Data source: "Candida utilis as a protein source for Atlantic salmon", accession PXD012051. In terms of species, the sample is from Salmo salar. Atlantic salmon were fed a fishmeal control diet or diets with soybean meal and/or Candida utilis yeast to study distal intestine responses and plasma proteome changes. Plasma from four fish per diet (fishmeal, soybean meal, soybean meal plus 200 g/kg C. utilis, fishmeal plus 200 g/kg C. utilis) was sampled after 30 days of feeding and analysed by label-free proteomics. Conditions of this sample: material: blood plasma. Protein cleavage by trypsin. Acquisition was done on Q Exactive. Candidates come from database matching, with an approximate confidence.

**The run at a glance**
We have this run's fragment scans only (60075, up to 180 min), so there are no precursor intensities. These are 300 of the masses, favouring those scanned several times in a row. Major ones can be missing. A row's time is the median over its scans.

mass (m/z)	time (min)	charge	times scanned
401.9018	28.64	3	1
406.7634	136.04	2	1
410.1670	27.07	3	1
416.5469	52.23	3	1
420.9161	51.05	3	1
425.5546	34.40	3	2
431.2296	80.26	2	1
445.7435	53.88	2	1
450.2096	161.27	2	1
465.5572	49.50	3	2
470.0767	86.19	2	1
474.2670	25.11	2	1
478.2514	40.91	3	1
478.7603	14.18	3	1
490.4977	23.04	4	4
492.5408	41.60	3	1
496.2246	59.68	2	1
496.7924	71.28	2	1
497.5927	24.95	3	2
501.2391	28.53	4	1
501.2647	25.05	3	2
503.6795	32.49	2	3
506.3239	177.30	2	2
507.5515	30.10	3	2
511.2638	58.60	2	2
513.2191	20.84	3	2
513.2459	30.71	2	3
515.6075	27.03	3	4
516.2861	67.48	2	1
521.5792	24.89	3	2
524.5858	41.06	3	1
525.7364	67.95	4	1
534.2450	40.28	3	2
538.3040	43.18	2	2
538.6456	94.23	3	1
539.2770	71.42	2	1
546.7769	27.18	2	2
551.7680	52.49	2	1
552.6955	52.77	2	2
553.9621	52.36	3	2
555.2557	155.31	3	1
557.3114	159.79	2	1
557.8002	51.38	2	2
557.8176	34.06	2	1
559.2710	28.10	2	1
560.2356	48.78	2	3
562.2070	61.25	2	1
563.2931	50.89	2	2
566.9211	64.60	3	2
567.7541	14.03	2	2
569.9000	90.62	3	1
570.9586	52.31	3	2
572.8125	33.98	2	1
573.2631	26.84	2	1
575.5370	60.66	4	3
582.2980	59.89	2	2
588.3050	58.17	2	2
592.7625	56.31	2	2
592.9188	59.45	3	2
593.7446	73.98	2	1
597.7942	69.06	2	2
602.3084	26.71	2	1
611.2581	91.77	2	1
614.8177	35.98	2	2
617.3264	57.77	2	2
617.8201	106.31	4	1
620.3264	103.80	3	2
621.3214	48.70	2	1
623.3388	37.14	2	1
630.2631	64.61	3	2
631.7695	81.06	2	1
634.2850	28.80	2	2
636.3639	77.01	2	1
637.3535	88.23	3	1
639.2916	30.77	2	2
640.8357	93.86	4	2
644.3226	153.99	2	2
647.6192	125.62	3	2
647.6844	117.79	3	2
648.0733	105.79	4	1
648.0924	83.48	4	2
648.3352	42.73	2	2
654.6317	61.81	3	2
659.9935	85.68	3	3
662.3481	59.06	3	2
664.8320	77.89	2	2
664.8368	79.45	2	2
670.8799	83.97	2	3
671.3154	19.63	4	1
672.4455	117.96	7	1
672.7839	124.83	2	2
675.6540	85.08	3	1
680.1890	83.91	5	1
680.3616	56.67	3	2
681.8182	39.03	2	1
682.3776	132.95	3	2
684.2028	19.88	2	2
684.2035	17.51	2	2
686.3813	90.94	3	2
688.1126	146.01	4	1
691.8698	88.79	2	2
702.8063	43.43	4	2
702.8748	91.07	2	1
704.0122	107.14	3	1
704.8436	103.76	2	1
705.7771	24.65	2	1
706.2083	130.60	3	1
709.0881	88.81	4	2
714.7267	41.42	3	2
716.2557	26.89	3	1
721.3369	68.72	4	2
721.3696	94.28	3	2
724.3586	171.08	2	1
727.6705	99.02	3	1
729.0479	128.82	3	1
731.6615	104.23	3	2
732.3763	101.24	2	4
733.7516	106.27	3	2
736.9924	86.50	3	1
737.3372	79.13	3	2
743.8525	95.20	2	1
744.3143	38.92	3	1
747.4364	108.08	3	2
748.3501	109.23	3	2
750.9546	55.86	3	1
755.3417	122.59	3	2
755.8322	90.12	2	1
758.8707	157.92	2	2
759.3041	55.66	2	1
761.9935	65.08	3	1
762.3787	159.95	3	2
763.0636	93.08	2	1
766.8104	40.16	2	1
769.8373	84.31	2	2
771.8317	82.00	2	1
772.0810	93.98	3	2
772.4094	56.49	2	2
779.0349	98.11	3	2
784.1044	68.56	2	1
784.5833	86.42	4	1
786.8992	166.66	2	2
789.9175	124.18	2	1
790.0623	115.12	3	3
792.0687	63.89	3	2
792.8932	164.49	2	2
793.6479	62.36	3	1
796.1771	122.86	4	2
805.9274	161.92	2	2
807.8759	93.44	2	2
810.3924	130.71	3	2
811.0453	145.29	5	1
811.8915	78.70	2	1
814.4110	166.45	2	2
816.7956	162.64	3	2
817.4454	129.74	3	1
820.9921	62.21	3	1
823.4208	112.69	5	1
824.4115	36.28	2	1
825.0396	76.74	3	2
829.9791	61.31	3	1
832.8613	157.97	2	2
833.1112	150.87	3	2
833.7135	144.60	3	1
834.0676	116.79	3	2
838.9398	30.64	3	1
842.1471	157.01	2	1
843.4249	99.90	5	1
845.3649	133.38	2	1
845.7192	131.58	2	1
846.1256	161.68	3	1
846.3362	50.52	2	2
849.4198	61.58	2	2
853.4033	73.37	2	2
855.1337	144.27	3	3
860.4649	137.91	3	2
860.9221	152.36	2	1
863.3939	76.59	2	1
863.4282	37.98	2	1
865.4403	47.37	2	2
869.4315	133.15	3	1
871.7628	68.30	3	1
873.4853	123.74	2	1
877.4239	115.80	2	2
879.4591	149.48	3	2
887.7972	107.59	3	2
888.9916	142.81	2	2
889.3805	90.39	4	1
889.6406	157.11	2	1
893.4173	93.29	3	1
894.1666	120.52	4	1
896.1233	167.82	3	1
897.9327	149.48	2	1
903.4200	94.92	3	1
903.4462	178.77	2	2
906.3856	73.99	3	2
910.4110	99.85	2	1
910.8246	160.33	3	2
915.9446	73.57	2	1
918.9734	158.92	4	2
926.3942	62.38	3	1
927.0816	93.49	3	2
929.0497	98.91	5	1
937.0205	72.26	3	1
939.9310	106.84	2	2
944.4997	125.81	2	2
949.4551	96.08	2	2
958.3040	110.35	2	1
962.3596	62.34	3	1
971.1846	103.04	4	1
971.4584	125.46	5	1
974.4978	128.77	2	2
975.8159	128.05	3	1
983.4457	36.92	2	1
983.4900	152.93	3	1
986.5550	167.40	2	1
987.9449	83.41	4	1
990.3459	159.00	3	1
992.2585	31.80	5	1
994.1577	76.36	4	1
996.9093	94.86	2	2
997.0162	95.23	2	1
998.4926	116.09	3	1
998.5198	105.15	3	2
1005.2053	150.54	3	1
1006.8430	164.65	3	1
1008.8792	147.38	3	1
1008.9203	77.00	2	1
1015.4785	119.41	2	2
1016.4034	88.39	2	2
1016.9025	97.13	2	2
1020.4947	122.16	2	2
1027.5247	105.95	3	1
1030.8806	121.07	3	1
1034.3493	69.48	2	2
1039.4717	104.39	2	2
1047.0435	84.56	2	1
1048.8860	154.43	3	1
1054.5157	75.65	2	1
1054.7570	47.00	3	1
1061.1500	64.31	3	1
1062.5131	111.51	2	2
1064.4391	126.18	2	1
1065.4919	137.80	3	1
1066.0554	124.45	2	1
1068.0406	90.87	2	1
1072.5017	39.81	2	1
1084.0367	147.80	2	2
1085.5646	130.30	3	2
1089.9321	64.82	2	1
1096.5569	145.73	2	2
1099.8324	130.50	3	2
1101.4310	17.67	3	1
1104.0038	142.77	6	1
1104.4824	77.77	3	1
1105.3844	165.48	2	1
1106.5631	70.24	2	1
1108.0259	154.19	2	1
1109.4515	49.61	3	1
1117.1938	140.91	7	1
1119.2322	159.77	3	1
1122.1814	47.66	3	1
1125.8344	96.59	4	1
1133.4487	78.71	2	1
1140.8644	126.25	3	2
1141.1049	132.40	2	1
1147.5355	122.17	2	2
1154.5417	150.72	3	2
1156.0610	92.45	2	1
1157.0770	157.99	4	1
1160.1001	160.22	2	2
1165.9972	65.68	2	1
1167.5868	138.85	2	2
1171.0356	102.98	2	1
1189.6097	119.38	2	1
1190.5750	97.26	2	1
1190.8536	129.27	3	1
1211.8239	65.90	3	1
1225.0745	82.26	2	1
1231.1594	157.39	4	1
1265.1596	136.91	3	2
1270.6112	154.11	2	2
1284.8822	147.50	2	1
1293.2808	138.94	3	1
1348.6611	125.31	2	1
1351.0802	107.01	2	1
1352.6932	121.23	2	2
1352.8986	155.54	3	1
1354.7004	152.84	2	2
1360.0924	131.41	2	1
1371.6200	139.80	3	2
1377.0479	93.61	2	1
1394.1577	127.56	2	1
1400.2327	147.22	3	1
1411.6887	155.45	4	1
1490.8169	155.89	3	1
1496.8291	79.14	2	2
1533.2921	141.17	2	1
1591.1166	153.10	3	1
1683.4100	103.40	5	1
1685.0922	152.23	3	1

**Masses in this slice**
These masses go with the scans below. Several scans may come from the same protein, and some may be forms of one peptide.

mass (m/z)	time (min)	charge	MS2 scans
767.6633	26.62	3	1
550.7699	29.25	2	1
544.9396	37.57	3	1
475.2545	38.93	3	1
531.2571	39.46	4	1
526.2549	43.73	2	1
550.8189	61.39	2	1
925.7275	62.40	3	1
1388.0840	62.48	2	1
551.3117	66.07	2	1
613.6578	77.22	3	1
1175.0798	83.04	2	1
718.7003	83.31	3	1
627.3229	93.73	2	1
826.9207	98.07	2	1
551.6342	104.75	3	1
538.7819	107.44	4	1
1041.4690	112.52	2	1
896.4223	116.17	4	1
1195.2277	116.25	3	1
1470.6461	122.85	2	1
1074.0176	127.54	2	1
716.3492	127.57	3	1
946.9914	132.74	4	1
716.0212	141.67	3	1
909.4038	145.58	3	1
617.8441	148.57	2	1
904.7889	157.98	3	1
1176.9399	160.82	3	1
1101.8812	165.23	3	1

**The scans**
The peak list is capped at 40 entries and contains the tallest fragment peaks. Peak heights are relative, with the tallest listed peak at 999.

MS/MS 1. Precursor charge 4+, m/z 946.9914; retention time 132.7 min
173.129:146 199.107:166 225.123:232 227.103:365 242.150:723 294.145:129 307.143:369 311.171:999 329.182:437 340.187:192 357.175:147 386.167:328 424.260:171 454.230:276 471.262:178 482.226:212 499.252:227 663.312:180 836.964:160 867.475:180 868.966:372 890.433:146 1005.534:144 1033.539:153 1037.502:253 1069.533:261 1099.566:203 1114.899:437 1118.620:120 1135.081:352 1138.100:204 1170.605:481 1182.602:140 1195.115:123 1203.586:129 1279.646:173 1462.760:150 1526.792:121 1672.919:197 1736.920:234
Fragment matches: 311.171 (b3-H2O) | 242.150 (b2) | 329.182 (b3) | 307.143 (y2) | 454.230 (int PEIN) | 1037.502 (y8) | 225.123 (b2-NH3) | 340.187 (int IPE) | 663.312 (y5) | 1279.646 (y10) | 357.175 (int EIN) | 890.433 (y7) | 1195.115 (y19^2+)
First choice: LQSIPEINEQLEHLYLQVNEINKFNLENIC[+57.0215]K via the M+2 peak - 75%; alternatively LQSIPEIN[+0.9840]EQLEHLYLQVNEINKFNLENIC[+57.0215]K via the M+1 peak - 10%
The extra dalton could be deamidation or an isotope peak.

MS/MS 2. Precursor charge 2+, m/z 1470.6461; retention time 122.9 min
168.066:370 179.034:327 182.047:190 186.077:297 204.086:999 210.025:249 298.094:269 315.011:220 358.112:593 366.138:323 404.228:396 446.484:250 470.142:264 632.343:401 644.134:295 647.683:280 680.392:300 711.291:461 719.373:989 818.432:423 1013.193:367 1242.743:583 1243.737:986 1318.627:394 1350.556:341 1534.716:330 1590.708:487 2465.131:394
Fragment matches: 719.373 (y6) | 1590.708 (y14) | 711.291 (b6) | 818.432 (y7) | 632.343 (y5) | 404.228 (y3) | 298.094 (b2) | 470.142 (b4)
First choice: C[+57.0215]HGDQLFFMNVGPC[+57.0215]DEDVVSLDWAK via the M+1 peak - 65%; alternatively C[+57.0215]HGDQLFFMN[+0.9840]VGPC[+57.0215]DEDVVSLDWAK - 25%
The extra dalton could be deamidation or an isotope peak.

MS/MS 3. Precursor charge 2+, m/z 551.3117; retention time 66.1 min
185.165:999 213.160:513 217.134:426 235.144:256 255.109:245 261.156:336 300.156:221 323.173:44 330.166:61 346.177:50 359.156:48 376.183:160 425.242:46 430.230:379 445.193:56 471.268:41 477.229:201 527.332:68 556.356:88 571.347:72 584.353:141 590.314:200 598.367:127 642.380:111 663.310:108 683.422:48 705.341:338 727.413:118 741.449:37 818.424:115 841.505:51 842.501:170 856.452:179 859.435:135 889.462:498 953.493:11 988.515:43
Fragment matches: 185.165 (a2) | 213.160 (b2) | 889.462 (y8) | 705.341 (y6) | 261.156 (y2) | 300.156 (int AID) | 477.229 (y4) | 590.314 (y5) | 376.183 (y3) | 818.424 (y7) | 330.166 (int DLT) | 445.193 (int DLTN[+0.9840]) | 359.156 (y3-NH3)
First choice: LVAIDLTN[+0.9840]NK - 90%; alternatively LVAIDLTNN[+0.9840]K - 10%
The peaks do not settle the modification site.

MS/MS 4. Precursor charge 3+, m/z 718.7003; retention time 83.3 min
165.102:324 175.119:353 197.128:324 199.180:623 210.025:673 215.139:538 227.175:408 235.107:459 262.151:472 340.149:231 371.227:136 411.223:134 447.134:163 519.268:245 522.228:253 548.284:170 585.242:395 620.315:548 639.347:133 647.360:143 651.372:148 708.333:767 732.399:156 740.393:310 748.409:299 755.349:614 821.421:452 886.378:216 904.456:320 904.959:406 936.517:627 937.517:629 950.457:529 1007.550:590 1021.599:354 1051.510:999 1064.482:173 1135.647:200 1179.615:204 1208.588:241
Fragment matches: 1051.510 (y9) | 708.333 (y6) | 950.457 (y8) | 262.151 (y2) | 821.421 (y7) | 904.959 (y16^2+ M+1) | 175.119 (y1) | 904.456 (y16^2+) | 522.228 (y4) | 1179.615 (y10)
First choice: DTKTEVEGLKTEISVMESR via the M+2 peak - 99%

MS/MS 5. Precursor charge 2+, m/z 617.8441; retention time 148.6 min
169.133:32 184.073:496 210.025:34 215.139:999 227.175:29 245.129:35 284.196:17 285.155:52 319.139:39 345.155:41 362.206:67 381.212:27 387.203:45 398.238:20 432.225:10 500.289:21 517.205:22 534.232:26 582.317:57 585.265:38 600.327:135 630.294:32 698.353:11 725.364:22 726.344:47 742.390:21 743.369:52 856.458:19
Fragment matches: 215.139 (y2) | 362.206 (y3) | 285.155 (int NGI) | 743.369 (b7-NH3) | 345.155 (b3-H2O) | 319.139 (int FNG) | 245.129 (int FP) | 630.294 (b6-NH3) | 227.175 (int IL) | 534.232 (b5) | 517.205 (b5-NH3) | 742.390 (b7-H2O) | 398.238 (int NGIL) | 856.458 (b8-NH3) | 284.196 (int GIL) | 432.225 (int FNGI)
First choice: NTFNGILLFPV - 90%

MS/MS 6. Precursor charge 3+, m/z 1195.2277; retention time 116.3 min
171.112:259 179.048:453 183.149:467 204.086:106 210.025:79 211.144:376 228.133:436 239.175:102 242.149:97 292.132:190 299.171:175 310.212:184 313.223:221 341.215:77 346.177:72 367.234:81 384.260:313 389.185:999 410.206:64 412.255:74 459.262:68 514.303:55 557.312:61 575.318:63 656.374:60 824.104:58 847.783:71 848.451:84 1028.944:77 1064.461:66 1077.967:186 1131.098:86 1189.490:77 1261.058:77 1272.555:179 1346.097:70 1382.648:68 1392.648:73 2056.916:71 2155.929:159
Fragment matches: 389.185 (y3) | 183.149 (int PI-CO) | 179.048 (y1) | 228.133 (b3) | 211.144 (int PI) | 384.260 (a5) | 171.112 (b2) | 313.223 (a4) | 292.132 (y2) | 310.212 (int VPI) | 1272.555 (y21^2+) | 242.149 (int GLA) | 341.215 (b4) | 412.255 (b5) | 410.206 (int YVF) | 575.318 (b6) | 557.312 (b6-H2O) | 656.374 (b7-H2O)
First choice: GLGLAYVFAFPNYSHC[+57.0215]ESVDKDHVIN[+0.9840]C[+57.0215]VPIC[+57.0215] via the M+1 peak - 45%; alternatively GLGLAYVFAFPN[+0.9840]YSHC[+57.0215]ESVDKDHVINC[+57.0215]VPIC[+57.0215] via the M+1 peak - 40%; alternatively GLGLAYVFAFPNYSHC[+57.0215]ESVDKDHVINC[+57.0215]VPIC[+57.0215] via the M+2 peak - 5%
The extra dalton could be deamidation or an isotope peak.

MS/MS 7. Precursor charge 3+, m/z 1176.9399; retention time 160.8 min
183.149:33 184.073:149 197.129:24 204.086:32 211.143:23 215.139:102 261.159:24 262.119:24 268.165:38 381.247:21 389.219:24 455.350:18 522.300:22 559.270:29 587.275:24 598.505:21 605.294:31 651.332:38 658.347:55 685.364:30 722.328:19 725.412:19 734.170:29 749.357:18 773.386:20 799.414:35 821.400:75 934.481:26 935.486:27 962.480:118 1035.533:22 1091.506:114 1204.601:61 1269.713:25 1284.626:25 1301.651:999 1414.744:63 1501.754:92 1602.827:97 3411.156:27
Fragment matches: 1301.651 (y10) | 962.480 (y7) | 1091.506 (y8) | 215.139 (int LT) | 1602.827 (y13) | 1501.754 (y12) | 821.400 (b7) | 1414.744 (y11) | 1204.601 (y9) | 658.347 (b6) | 651.332 (y10^2+) | 799.414 (y6) | 685.364 (y5) | 935.486 (b8 M+1) | 934.481 (b8) | 1284.626 (y10-NH3) | 197.129 (int LT-H2O) | 262.119 (int NF) | 389.219 (int FLQ) | 261.159 (int FL) | 211.143 (b2-NH3) | 1035.533 (b9) | 522.300 (y4)
First choice: VKDSDLYLTENFLQFLTSLPLEYNYALYR - 99%

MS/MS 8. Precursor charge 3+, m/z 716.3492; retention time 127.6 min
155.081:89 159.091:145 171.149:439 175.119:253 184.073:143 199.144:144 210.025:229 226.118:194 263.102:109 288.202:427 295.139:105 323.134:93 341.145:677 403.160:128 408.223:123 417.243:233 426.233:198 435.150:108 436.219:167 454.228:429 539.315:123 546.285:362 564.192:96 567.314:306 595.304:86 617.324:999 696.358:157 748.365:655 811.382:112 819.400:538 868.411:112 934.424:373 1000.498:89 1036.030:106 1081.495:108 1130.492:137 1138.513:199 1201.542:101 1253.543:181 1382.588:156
Fragment matches: 617.324 (y5) | 341.145 (int PGAD) | 748.365 (y6) | 819.400 (y7) | 171.149 (a2) | 454.228 (int PGADL) | 288.202 (y2) | 934.424 (y8) | 546.285 (y4) | 567.314 (int PGADLI) | 175.119 (y1) | 417.243 (y3) | 1138.513 (y10) | 226.118 (int PGA) | 1253.543 (y11) | 1382.588 (y12) | 199.144 (b2) | 263.102 (int FD) | 435.150 (int N[+0.9840]GFD) | 1081.495 (y9) | 155.081 (int PG)
First choice: VVPGADLIEN[+0.9840]GFDAMAEELR - 99%

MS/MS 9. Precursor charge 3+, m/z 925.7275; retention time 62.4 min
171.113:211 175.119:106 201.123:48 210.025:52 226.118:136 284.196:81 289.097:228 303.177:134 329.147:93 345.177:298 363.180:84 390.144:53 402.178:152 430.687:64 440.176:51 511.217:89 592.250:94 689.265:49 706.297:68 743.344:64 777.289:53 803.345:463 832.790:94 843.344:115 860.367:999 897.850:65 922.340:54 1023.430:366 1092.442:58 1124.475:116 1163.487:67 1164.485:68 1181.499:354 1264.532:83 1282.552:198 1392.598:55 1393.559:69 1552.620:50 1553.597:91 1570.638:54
Fragment matches: 860.367 (y7) | 803.345 (y6) | 1023.430 (y8) | 1181.499 (y10) | 289.097 (int C[+57.0215]Q) | 171.113 (b2) | 1282.552 (y11) | 402.178 (y6^2+) | 303.177 (y2) | 1124.475 (y9) | 843.344 (y7-NH3) | 175.119 (y1) | 592.250 (y4) | 1553.597 (y13-NH3) | 1264.532 (y11-H2O) | 284.196 (b3) | 1164.485 (y10-H2O M+1) | 706.297 (y5) | 1163.487 (y10-H2O) | 430.687 (y7^2+) | 1092.442 (b10) | 1392.598 (y12-H2O) | 1570.638 (y13) | 390.144 (int C[+57.0215]QT) | 1552.620 (y13-H2O) | 689.265 (y5-NH3) | 201.123 (int LS)
First choice: AVLSGTDC[+57.0215]QC[+57.0215]IC[+57.0215]QTGTYGPNC[+57.0215]EQR - 99%

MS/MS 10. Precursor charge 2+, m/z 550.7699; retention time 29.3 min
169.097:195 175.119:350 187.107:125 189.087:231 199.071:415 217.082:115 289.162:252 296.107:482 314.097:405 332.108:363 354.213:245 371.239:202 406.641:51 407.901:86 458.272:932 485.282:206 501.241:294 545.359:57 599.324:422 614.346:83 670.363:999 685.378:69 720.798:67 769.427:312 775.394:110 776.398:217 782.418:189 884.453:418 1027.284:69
Fragment matches: 670.363 (y6) | 599.324 (y5) | 884.453 (y8) | 199.071 (b2-H2O) | 314.097 (b3-H2O) | 332.108 (b3) | 175.119 (y1) | 769.427 (y7) | 354.213 (y3-NH3) | 189.087 (a2) | 485.282 (y4) | 371.239 (y3) | 217.082 (b2)
First choice: DTDVANNPVR - 99%

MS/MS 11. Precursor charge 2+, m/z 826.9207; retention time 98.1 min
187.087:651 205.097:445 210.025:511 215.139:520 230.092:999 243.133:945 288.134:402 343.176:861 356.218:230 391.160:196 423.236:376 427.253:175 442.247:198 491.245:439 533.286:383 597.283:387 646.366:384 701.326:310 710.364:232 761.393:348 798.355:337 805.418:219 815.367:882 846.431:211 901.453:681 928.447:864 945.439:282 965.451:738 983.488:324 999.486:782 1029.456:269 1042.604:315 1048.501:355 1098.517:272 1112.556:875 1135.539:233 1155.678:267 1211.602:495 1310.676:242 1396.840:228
Fragment matches: 230.092 (b1) | 343.176 (b2) | 1211.602 (y10) | 491.245 (y4) | 983.488 (y8) | 1098.517 (y9) | 1310.676 (y11) | 846.431 (y7) | 442.247 (b3)
First choice: [+43.0058]-WLVLDHNQITNEK - 85%

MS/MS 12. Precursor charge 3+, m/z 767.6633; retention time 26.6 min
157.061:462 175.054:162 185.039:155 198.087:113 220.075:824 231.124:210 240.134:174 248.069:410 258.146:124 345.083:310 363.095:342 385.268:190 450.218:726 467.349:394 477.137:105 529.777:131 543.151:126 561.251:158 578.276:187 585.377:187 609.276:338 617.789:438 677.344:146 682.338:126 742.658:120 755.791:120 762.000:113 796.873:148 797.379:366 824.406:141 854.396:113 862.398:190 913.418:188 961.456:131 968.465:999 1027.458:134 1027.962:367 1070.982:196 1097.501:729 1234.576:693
Fragment matches: 968.465 (y9) | 220.075 (a2) | 1097.501 (y10) | 450.218 (y4) | 1234.576 (y11) | 617.789 (y11^2+) | 248.069 (b2) | 363.095 (b3) | 609.276 (y11-NH3^2+) | 345.083 (b3-H2O) | 1070.982 (y19^2+) | 862.398 (y15^2+) | 578.276 (y5) | 561.251 (y5-NH3) | 796.873 (y14^2+) | 677.344 (y6) | 824.406 (y7) | 1027.458 (y18^2+) | 258.146 (y2-H2O) | 477.137 (b4)
First choice: C[+57.0215]SDNTMTEKHEGSFVQSSEK - 99%

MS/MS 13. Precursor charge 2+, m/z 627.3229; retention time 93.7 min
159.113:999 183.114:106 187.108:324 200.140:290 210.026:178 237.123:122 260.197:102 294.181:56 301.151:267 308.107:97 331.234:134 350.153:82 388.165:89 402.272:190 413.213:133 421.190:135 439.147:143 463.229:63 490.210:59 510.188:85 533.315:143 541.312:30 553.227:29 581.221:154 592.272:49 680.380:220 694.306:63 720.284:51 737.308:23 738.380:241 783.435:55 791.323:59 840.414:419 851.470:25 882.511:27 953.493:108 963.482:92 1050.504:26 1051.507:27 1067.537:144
Fragment matches: 159.113 (a2) | 840.414 (y7) | 187.108 (b2) | 301.151 (b3) | 680.380 (y6) | 402.272 (y4) | 1067.537 (y9) | 533.315 (y5) | 439.147 (int C[+57.0215]FM) | 421.190 (int LC[+57.0215]F) | 331.234 (y3) | 953.493 (y8) | 260.197 (y2) | 308.107 (int C[+57.0215]F) | 388.165 (int NLC[+57.0215]) | 510.188 (int C[+57.0215]FMA) | 350.153 (int FMA) | 1051.507 (y9-NH3 M+1) | 1050.504 (y9-NH3)
First choice: SVNLC[+57.0215]FMAAIK - 99%
Probable co-eluting peptide: GKGQGILEVVTYYNELPEVHEK (4+, m/z 626.33): 413.213 (y3) | 541.312 (b6) | 738.380 (y6) | 783.435 (b8) | 882.511 (b9)

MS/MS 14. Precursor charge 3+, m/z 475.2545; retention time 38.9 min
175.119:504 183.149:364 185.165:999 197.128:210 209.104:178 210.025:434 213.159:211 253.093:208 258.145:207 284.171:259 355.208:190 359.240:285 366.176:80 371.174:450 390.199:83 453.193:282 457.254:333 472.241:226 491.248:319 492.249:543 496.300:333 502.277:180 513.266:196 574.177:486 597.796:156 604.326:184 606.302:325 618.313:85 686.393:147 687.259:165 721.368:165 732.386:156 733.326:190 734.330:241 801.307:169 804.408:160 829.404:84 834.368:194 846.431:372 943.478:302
Relative to scan 11, the neutral mass is about 229.09 Da lighter. The peaks in common include that scan's y4 and y7. Moved by the same mass: scan 11's b3 to 213.159 (b2 here).
Fragment matches: 185.165 (a2) | 492.249 (y8^2+) | 846.431 (y7) | 606.302 (y10^2+) | 491.248 (y4) | 213.159 (b2) | 258.145 (y2-H2O) | 604.326 (y5) | 732.386 (y6) | 597.796 (y10-NH3^2+) | 829.404 (y7-NH3) | 390.199 (y3) | 366.176 (int LDH)
First choice: LVLDHNQITNEK - 99%

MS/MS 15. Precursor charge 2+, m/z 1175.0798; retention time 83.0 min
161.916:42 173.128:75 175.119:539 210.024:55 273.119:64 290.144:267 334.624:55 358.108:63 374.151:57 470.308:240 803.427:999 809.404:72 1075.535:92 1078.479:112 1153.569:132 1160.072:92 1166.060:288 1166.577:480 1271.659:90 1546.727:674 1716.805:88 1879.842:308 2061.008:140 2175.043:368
Fragment matches: 803.427 (y7) | 1546.727 (b14) | 175.119 (y1) | 1166.577 (p-NH3^2+) | 2175.043 (b20) | 1879.842 (y17) | 1166.060 (p-H2O^2+) | 290.144 (y2) | 470.308 (b4) | 1078.479 (y9) | 1271.659 (b12) | 1716.805 (b16) | 173.128 (a2) | 273.119 (y2-NH3)
First choice: SLLRPSQFGGVEC[+57.0215]DAVLTEDR - 90%

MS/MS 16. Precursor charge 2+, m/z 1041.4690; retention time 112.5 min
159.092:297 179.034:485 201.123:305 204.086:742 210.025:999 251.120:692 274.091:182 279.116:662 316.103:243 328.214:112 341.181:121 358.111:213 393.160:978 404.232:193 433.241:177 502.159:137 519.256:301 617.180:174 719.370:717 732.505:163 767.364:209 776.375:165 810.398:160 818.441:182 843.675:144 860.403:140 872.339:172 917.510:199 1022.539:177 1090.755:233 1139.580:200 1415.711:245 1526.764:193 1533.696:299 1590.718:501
Fragment matches: 393.160 (b3) | 719.370 (y6) | 251.120 (a2) | 279.116 (b2) | 1590.718 (y14) | 201.123 (y2-NH3) | 519.256 (y4) | 1533.696 (y13) | 159.092 (Imm-W) | 917.510 (y8) | 404.232 (y3) | 818.441 (y7) | 502.159 (int PC[+57.0215]DE)
First choice: FMNVGPC[+57.0215]DEDVVSLDWAK - 99%

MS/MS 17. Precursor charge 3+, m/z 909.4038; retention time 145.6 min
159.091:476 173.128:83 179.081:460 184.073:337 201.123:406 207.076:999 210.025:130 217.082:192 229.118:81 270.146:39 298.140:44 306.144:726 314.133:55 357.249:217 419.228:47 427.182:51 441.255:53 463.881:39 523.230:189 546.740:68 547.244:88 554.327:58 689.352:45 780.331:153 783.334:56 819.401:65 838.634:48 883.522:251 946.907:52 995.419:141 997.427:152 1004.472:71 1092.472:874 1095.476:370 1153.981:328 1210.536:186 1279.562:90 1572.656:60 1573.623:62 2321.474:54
Fragment matches: -
First choice: no reliable match

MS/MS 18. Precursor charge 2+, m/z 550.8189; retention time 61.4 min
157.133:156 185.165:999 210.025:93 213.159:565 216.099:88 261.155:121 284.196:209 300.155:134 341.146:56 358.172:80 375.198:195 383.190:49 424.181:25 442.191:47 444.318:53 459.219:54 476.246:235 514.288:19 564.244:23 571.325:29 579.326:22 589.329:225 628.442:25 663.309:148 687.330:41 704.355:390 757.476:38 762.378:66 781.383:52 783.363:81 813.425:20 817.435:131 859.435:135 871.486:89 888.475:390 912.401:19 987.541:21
Relative to scan 3, the neutral mass is about 0.99 Da lighter. The peaks in common include scan 3's b2 and y2. Shifted by that mass: that scan's y3 to 375.198, y4 to 476.246, y5 to 589.329, y6 to 704.355, y7 to 817.435.
Fragment matches: 185.165 (a2) | 213.159 (b2) | 888.475 (y8) | 704.355 (y6) | 476.246 (y4) | 589.329 (y5) | 284.196 (b3) | 375.198 (y3) | 300.155 (int AID) | 817.435 (y7) | 261.155 (y2) | 216.099 (int TN) | 358.172 (y3-NH3) | 459.219 (y4-NH3) | 687.330 (y6-NH3) | 987.541 (y9)
First choice: LVAIDLTNNK - 99%

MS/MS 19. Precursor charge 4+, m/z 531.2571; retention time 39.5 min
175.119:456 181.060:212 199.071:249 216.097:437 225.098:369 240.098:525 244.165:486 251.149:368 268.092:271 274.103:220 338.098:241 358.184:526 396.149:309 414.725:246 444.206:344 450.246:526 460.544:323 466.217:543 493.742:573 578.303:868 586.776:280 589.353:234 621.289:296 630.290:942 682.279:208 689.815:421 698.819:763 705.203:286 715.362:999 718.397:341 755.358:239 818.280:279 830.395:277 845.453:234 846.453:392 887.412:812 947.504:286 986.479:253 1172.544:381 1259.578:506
Fragment matches: 715.362 (y5) | 630.290 (y11^2+) | 578.303 (y4) | 887.412 (y7) | 698.819 (y12^2+) | 493.742 (y8^2+) | 466.217 (y12^3+) | 358.184 (y5^2+) | 450.246 (y3) | 1259.578 (y11) | 175.119 (y1) | 216.097 (a2) | 689.815 (y12-H2O^2+) | 1172.544 (y10) | 225.098 (int HS) | 251.149 (int IH) | 444.206 (y7^2+) | 621.289 (y11-H2O^2+) | 586.776 (y10^2+) | 830.395 (y6) | 986.479 (y8) | 755.358 (y13^2+) | 274.103 (int SGE)
First choice: NEQQIIHSGEVGDHQQFR - 99%

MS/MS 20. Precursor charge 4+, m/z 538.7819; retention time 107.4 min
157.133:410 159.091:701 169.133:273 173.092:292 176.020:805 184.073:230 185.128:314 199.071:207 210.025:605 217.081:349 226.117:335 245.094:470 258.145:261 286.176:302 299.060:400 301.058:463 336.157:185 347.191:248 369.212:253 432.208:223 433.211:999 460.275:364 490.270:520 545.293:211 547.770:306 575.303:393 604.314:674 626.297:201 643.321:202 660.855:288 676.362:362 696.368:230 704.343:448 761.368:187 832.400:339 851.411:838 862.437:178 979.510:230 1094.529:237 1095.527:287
Fragment matches: 851.411 (y7) | 604.314 (y10^2+) | 704.343 (y6) | 575.303 (y5) | 460.275 (y4) | 832.400 (b8) | 547.770 (y9^2+) | 660.855 (y11^2+) | 1095.527 (y9 M+1) | 258.145 (y2-H2O) | 347.191 (y3) | 1094.529 (y9) | 979.510 (y8) | 696.368 (y12^2+) | 432.208 (b4) | 545.293 (b5) | 761.368 (b7)
First choice: SKDTLSEAILDKFEDLAEK - 99%

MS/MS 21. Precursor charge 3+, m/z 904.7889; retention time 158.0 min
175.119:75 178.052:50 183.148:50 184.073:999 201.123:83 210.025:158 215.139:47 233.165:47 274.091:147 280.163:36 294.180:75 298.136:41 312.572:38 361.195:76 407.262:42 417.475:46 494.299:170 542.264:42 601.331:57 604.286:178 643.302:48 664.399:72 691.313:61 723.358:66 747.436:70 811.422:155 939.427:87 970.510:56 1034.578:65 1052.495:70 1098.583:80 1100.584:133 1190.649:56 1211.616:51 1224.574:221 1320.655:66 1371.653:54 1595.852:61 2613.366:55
Fragment matches: 1224.574 (b11) | 604.286 (b5) | 494.299 (y4) | 811.422 (y7) | 939.427 (b8) | 1098.583 (y10) | 294.180 (y2) | 664.399 (y6) | 1052.495 (b19^2+) | 747.436 (y7-CH4SO) | 1034.578 (y10-CH4SO) | 691.313 (b6) | 1371.653 (b12) | 407.262 (y3)
First choice: GVYHFSFTIGDFLQSTVM[+15.9949]GLSLFK via the M+2 peak - 80%; alternatively GVYHFSFTIGDFLQ[+0.9840]STVM[+15.9949]GLSLFK via the M+1 peak - 15%
The extra dalton could be deamidation or an isotope peak.

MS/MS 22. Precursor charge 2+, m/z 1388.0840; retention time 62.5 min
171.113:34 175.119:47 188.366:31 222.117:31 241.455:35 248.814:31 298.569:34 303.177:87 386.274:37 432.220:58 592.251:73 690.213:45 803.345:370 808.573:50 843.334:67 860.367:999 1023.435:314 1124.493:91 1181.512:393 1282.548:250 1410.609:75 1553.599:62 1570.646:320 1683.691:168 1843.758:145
Same neutral mass as scan 9, at another charge and at about the same time. The peaks in common include scan 9's y4, y6, y7, y8, y9, y10, y11 and y13.
Fragment matches: 860.367 (y7) | 1181.512 (y10) | 803.345 (y6) | 1570.646 (y13) | 1023.435 (y8) | 1282.548 (y11) | 1843.758 (y15) | 1124.493 (y9) | 303.177 (y2) | 1410.609 (y12) | 592.251 (y4) | 843.334 (y7-NH3) | 1553.599 (y13-NH3) | 432.220 (y3) | 175.119 (y1) | 171.113 (b2)
First choice: AVLSGTDC[+57.0215]QC[+57.0215]IC[+57.0215]QTGTYGPNC[+57.0215]EQR - 99%

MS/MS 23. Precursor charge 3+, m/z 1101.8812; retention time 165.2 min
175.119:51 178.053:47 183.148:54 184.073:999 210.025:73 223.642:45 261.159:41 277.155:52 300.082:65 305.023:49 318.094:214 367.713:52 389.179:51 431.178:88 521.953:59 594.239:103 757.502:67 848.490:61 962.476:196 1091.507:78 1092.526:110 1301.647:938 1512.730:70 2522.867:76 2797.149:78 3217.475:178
Fragment matches: 1301.647 (y10) | 318.094 (b3) | 962.476 (y7) | 594.239 (b5) | 431.178 (b4) | 1091.507 (y8) | 300.082 (b3-H2O) | 277.155 (int LY) | 175.119 (y1) | 261.159 (int FL)
First choice: DSDLYLTENFLQFLTSLPLEYNYALYR via the M+2 peak - 70%; alternatively DSDLYLTEN[+0.9840]FLQFLTSLPLEYNYALYR via the M+1 peak - 15%
The extra dalton could be deamidation or an isotope peak.

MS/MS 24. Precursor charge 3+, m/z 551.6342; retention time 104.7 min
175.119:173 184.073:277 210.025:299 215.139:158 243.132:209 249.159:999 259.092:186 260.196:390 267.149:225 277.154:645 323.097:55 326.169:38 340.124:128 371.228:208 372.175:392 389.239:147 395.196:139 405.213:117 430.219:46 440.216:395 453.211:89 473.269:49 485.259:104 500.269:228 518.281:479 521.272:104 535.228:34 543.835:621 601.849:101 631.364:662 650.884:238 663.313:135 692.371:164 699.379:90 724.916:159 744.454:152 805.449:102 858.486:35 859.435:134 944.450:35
Fragment matches: 249.159 (a2) | 631.364 (y5) | 277.154 (b2) | 518.281 (y4) | 440.216 (b3) | 372.175 (int IEE) | 260.196 (y2) | 500.269 (y4-H2O) | 243.132 (int IE) | 371.228 (y3-H2O) | 259.092 (int EE) | 215.139 (int IE-CO) | 744.454 (y6) | 389.239 (y3) | 405.213 (int YLQ) | 485.259 (int LIEE) | 858.486 (y7)
First choice: YLYLQNNLIEEIK - 99%

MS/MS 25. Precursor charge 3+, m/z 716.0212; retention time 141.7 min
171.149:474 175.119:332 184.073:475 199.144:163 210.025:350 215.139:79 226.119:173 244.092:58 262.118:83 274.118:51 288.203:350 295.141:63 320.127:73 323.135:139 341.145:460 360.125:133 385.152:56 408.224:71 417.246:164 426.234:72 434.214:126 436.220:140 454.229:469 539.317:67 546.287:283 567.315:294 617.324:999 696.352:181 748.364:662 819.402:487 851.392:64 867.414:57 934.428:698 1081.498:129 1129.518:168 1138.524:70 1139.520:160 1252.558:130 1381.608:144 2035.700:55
Relative to scan 8, the neutral mass is about 0.98 Da lighter. Recurring here: scan 8's y3, y4, y5, y6, y7, y8, y9 and y10. Shifted by that mass: scan 8's y11 to 1252.558, y12 to 1381.608.
Fragment matches: 617.324 (y5) | 934.428 (y8) | 748.364 (y6) | 819.402 (y7) | 171.149 (a2) | 454.229 (int PGADL) | 341.145 (int PGAD) | 288.203 (y2) | 175.119 (y1) | 567.315 (int PGADLI) | 546.287 (y4) | 226.119 (int PGA) | 417.246 (y3) | 199.144 (b2) | 1381.608 (y12) | 1252.558 (y11) | 1081.498 (y9) | 1138.524 (y10) | 244.092 (int EN)
First choice: VVPGADLIENGFDAMAEELR - 99%

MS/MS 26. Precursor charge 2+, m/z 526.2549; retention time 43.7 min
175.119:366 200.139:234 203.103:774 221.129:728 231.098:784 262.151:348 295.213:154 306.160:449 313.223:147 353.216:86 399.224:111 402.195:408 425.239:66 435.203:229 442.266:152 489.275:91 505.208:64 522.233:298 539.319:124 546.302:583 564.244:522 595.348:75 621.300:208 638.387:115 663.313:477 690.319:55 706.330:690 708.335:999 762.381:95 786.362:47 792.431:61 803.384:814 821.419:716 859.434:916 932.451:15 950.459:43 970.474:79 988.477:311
Fragment matches: 708.335 (y6) | 231.098 (b2) | 203.103 (a2) | 821.419 (y7) | 175.119 (y1) | 262.151 (y2) | 522.233 (y4) | 621.300 (y5) | 505.208 (y4-NH3) | 690.319 (y6-H2O) | 950.459 (y8) | 932.451 (y8-H2O)
First choice: TEISVMESR - 90%

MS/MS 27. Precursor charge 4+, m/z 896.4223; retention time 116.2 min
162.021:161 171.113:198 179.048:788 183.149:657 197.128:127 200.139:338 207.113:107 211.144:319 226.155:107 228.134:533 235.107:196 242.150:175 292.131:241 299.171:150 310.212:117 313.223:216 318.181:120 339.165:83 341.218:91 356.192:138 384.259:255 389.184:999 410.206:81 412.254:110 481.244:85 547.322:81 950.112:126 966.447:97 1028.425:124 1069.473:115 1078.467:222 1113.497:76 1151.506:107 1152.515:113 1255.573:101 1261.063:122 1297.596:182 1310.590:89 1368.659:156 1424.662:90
Fragment matches: 389.184 (y3) | 179.048 (y1) | 183.149 (int PI-CO) | 228.134 (b3) | 200.139 (a3) | 211.144 (int PI) | 384.259 (a5) | 292.131 (y2) | 313.223 (a4) | 171.113 (b2) | 235.107 (int AY) | 242.150 (int GLA) | 197.128 (int VP) | 318.181 (int VFA) | 310.212 (int VPI) | 412.254 (b5) | 207.113 (int AY-CO) | 341.218 (b4) | 481.244 (int AYVF) | 410.206 (int YVF)
First choice: GLGLAYVFAFPNYSHC[+57.0215]ESVDKDHVINC[+57.0215]VPIC[+57.0215] via the M+1 peak - 55%

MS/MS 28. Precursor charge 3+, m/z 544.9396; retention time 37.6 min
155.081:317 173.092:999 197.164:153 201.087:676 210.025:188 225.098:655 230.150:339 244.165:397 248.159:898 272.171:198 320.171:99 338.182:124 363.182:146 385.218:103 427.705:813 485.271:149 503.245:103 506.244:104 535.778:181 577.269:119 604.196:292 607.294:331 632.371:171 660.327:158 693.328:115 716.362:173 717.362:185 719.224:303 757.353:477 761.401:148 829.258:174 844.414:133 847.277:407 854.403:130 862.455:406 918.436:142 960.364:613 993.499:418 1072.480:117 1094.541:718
Fragment matches: 173.092 (a2) | 248.159 (y2) | 1094.541 (y9) | 201.087 (b2) | 225.098 (int SH) | 993.499 (y8) | 862.455 (y7) | 230.150 (y2-H2O) | 607.294 (y10-H2O^2+) | 716.362 (y12^2+) | 632.371 (y5) | 761.401 (y6) | 363.182 (y3) | 338.182 (int LSH) | 385.218 (int LRD) | 320.171 (int LSH-H2O)
First choice: AELSHTMTELRDTK via the M+1 peak - 99%

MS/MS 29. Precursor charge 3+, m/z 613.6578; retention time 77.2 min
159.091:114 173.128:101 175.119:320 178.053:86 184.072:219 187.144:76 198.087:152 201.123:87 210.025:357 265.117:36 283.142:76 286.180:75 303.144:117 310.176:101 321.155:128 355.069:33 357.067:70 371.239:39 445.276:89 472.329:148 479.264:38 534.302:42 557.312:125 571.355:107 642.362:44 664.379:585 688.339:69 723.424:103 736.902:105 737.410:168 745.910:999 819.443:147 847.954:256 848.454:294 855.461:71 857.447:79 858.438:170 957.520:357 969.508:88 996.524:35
Fragment matches: 745.910 (y13^2+) | 664.379 (y12^2+) | 957.520 (y9) | 175.119 (y1) | 848.454 (y15^2+ M+1) | 847.954 (y15^2+) | 184.072 (b3-H2O) | 737.410 (y13-H2O^2+ M+1) | 819.443 (y14^2+) | 557.312 (y10^2+) | 571.355 (y5) | 736.902 (y13-H2O^2+) | 173.128 (int SL-CO) | 201.123 (int SL) | 286.180 (y5^2+) | 534.302 (int YTIR) | 371.239 (int TIR) | 479.264 (y9^2+) | 265.117 (int YT)
First choice: GSGFYTIRPMASPSLVR - 99%

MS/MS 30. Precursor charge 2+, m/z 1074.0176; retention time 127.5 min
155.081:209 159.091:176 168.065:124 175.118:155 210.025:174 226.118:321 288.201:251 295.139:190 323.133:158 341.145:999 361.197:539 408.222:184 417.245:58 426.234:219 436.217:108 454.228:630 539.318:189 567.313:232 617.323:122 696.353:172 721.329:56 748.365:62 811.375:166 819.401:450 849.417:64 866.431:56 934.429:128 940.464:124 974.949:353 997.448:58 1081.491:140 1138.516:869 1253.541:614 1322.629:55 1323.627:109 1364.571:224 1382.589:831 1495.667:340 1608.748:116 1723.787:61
Same neutral mass as scan 8, at another charge and at about the same time. Recurring here: that scan's y5, y6, y7, y8, y9, y10, y11 and y12.
Fragment matches: 341.145 (int PGAD) | 1138.516 (y10) | 1382.589 (y12) | 454.228 (int PGADL) | 1253.541 (y11) | 819.401 (y7) | 974.949 (y18^2+) | 1495.667 (y13) | 226.118 (int PGA) | 288.201 (y2) | 567.313 (int PGADLI) | 1364.571 (y12-H2O) | 155.081 (int PG) | 175.118 (y1) | 1081.491 (y9) | 934.429 (y8) | 617.323 (y5) | 1608.748 (y14) | 748.365 (y6) | 1723.787 (y15) | 417.245 (y3)
First choice: VVPGADLIEN[+0.9840]GFDAMAEELR - 99%

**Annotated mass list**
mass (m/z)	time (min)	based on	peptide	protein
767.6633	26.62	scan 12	C[+57.0215]SDNTMTEKHEGSFVQSSEK	CO6
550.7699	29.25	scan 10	DTDVANNPVR	Cadherin-11 (A0A1S3KTK4)
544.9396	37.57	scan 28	AELSHTMTELRDTK via the M+1 peak	Complement C1q-like protein 2 (A0A1S3LRM2)
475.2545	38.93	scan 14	LVLDHNQITNEK	lum
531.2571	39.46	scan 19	NEQQIIHSGEVGDHQQFR	Complement C1q-like protein 2 (A0A1S3LRM2)
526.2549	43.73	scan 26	TEISVMESR	Complement C1q-like protein 2 (A0A1S3LRM2)
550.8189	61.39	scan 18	LVAIDLTNNK	lum
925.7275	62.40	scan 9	AVLSGTDC[+57.0215]QC[+57.0215]IC[+57.0215]QTGTYGPNC[+57.0215]EQR	CO6
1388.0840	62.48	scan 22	AVLSGTDC[+57.0215]QC[+57.0215]IC[+57.0215]QTGTYGPNC[+57.0215]EQR	CO6
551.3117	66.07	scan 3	LVAIDLTN[+0.9840]NK (site uncertain)	lum
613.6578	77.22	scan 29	GSGFYTIRPMASPSLVR	fgl1
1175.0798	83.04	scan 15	SLLRPSQFGGVEC[+57.0215]DAVLTEDR	CO6
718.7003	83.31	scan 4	DTKTEVEGLKTEISVMESR via the M+2 peak	Complement C1q-like protein 2 (A0A1S3LRM2)
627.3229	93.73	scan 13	SVNLC[+57.0215]FMAAIK	CO6
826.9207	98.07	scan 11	[+43.0058]-WLVLDHNQITNEK	lum
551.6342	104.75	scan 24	YLYLQNNLIEEIK	lum
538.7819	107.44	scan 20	SKDTLSEAILDKFEDLAEK	CO8G
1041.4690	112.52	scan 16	FMNVGPC[+57.0215]DEDVVSLDWAK	CO6
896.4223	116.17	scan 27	GLGLAYVFAFPNYSHC[+57.0215]ESVDKDHVINC[+57.0215]VPIC[+57.0215] via the M+1 peak (uncertain)	CO8G, if the peptide is right
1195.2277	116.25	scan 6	GLGLAYVFAFPNYSHC[+57.0215]ESVDKDHVIN[+0.9840]C[+57.0215]VPIC[+57.0215] via the M+1 peak (uncertain)	CO8G
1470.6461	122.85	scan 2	C[+57.0215]HGDQLFFMNVGPC[+57.0215]DEDVVSLDWAK via the M+1 peak (uncertain)	CO6
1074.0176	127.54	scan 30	VVPGADLIEN[+0.9840]GFDAMAEELR	CO6
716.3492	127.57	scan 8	VVPGADLIEN[+0.9840]GFDAMAEELR	CO6
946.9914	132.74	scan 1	LQSIPEINEQLEHLYLQVNEINKFNLENIC[+57.0215]K via the M+2 peak (uncertain)	lum
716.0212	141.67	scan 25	VVPGADLIENGFDAMAEELR	CO6
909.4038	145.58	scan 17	unknown	-
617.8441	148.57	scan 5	NTFNGILLFPV	Complement C1q-like protein 2 (A0A1S3LRM2)
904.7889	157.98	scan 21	GVYHFSFTIGDFLQSTVM[+15.9949]GLSLFK via the M+2 peak (uncertain)	Complement C1q-like protein 2 (A0A1S3LRM2)
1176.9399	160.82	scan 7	VKDSDLYLTENFLQFLTSLPLEYNYALYR	CO6
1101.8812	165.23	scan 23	DSDLYLTENFLQFLTSLPLEYNYALYR via the M+2 peak (uncertain)	CO6

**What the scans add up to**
- Scans 1, 3, 11, 14, 18 and 24: 5 peptides of Lumican (lum, A0A1S3N0Y4). These scans cover residues 89-101, 114-126, 208-217 and 288-318 of its 360 residues.
- Scans 2, 7, 8, 9, 12, 13, 15, 16, 22, 23, 25 and 30: 9 peptides of Complement component C6 (CO6, C0H9G0). These scans cover residues 106-126, 186-205, 331-359, 424-443, 536-559, 828-852 and 912-922 of its 940 residues.
- Scans 4, 5, 19, 21, 26 and 28: 6 peptides of Complement C1q-like protein 2 (LOC106568124, A0A1S3LRM2). These scans cover residues 59-88, 182-223 and 257-267 of its 267 residues.
- Scans 6 and 20: 2 peptides of Complement component C8 gamma chain (CO8G, B9EM38). These scans cover residues 171-189 and 191-221 of its 221 residues. Scan 27 may belong here too.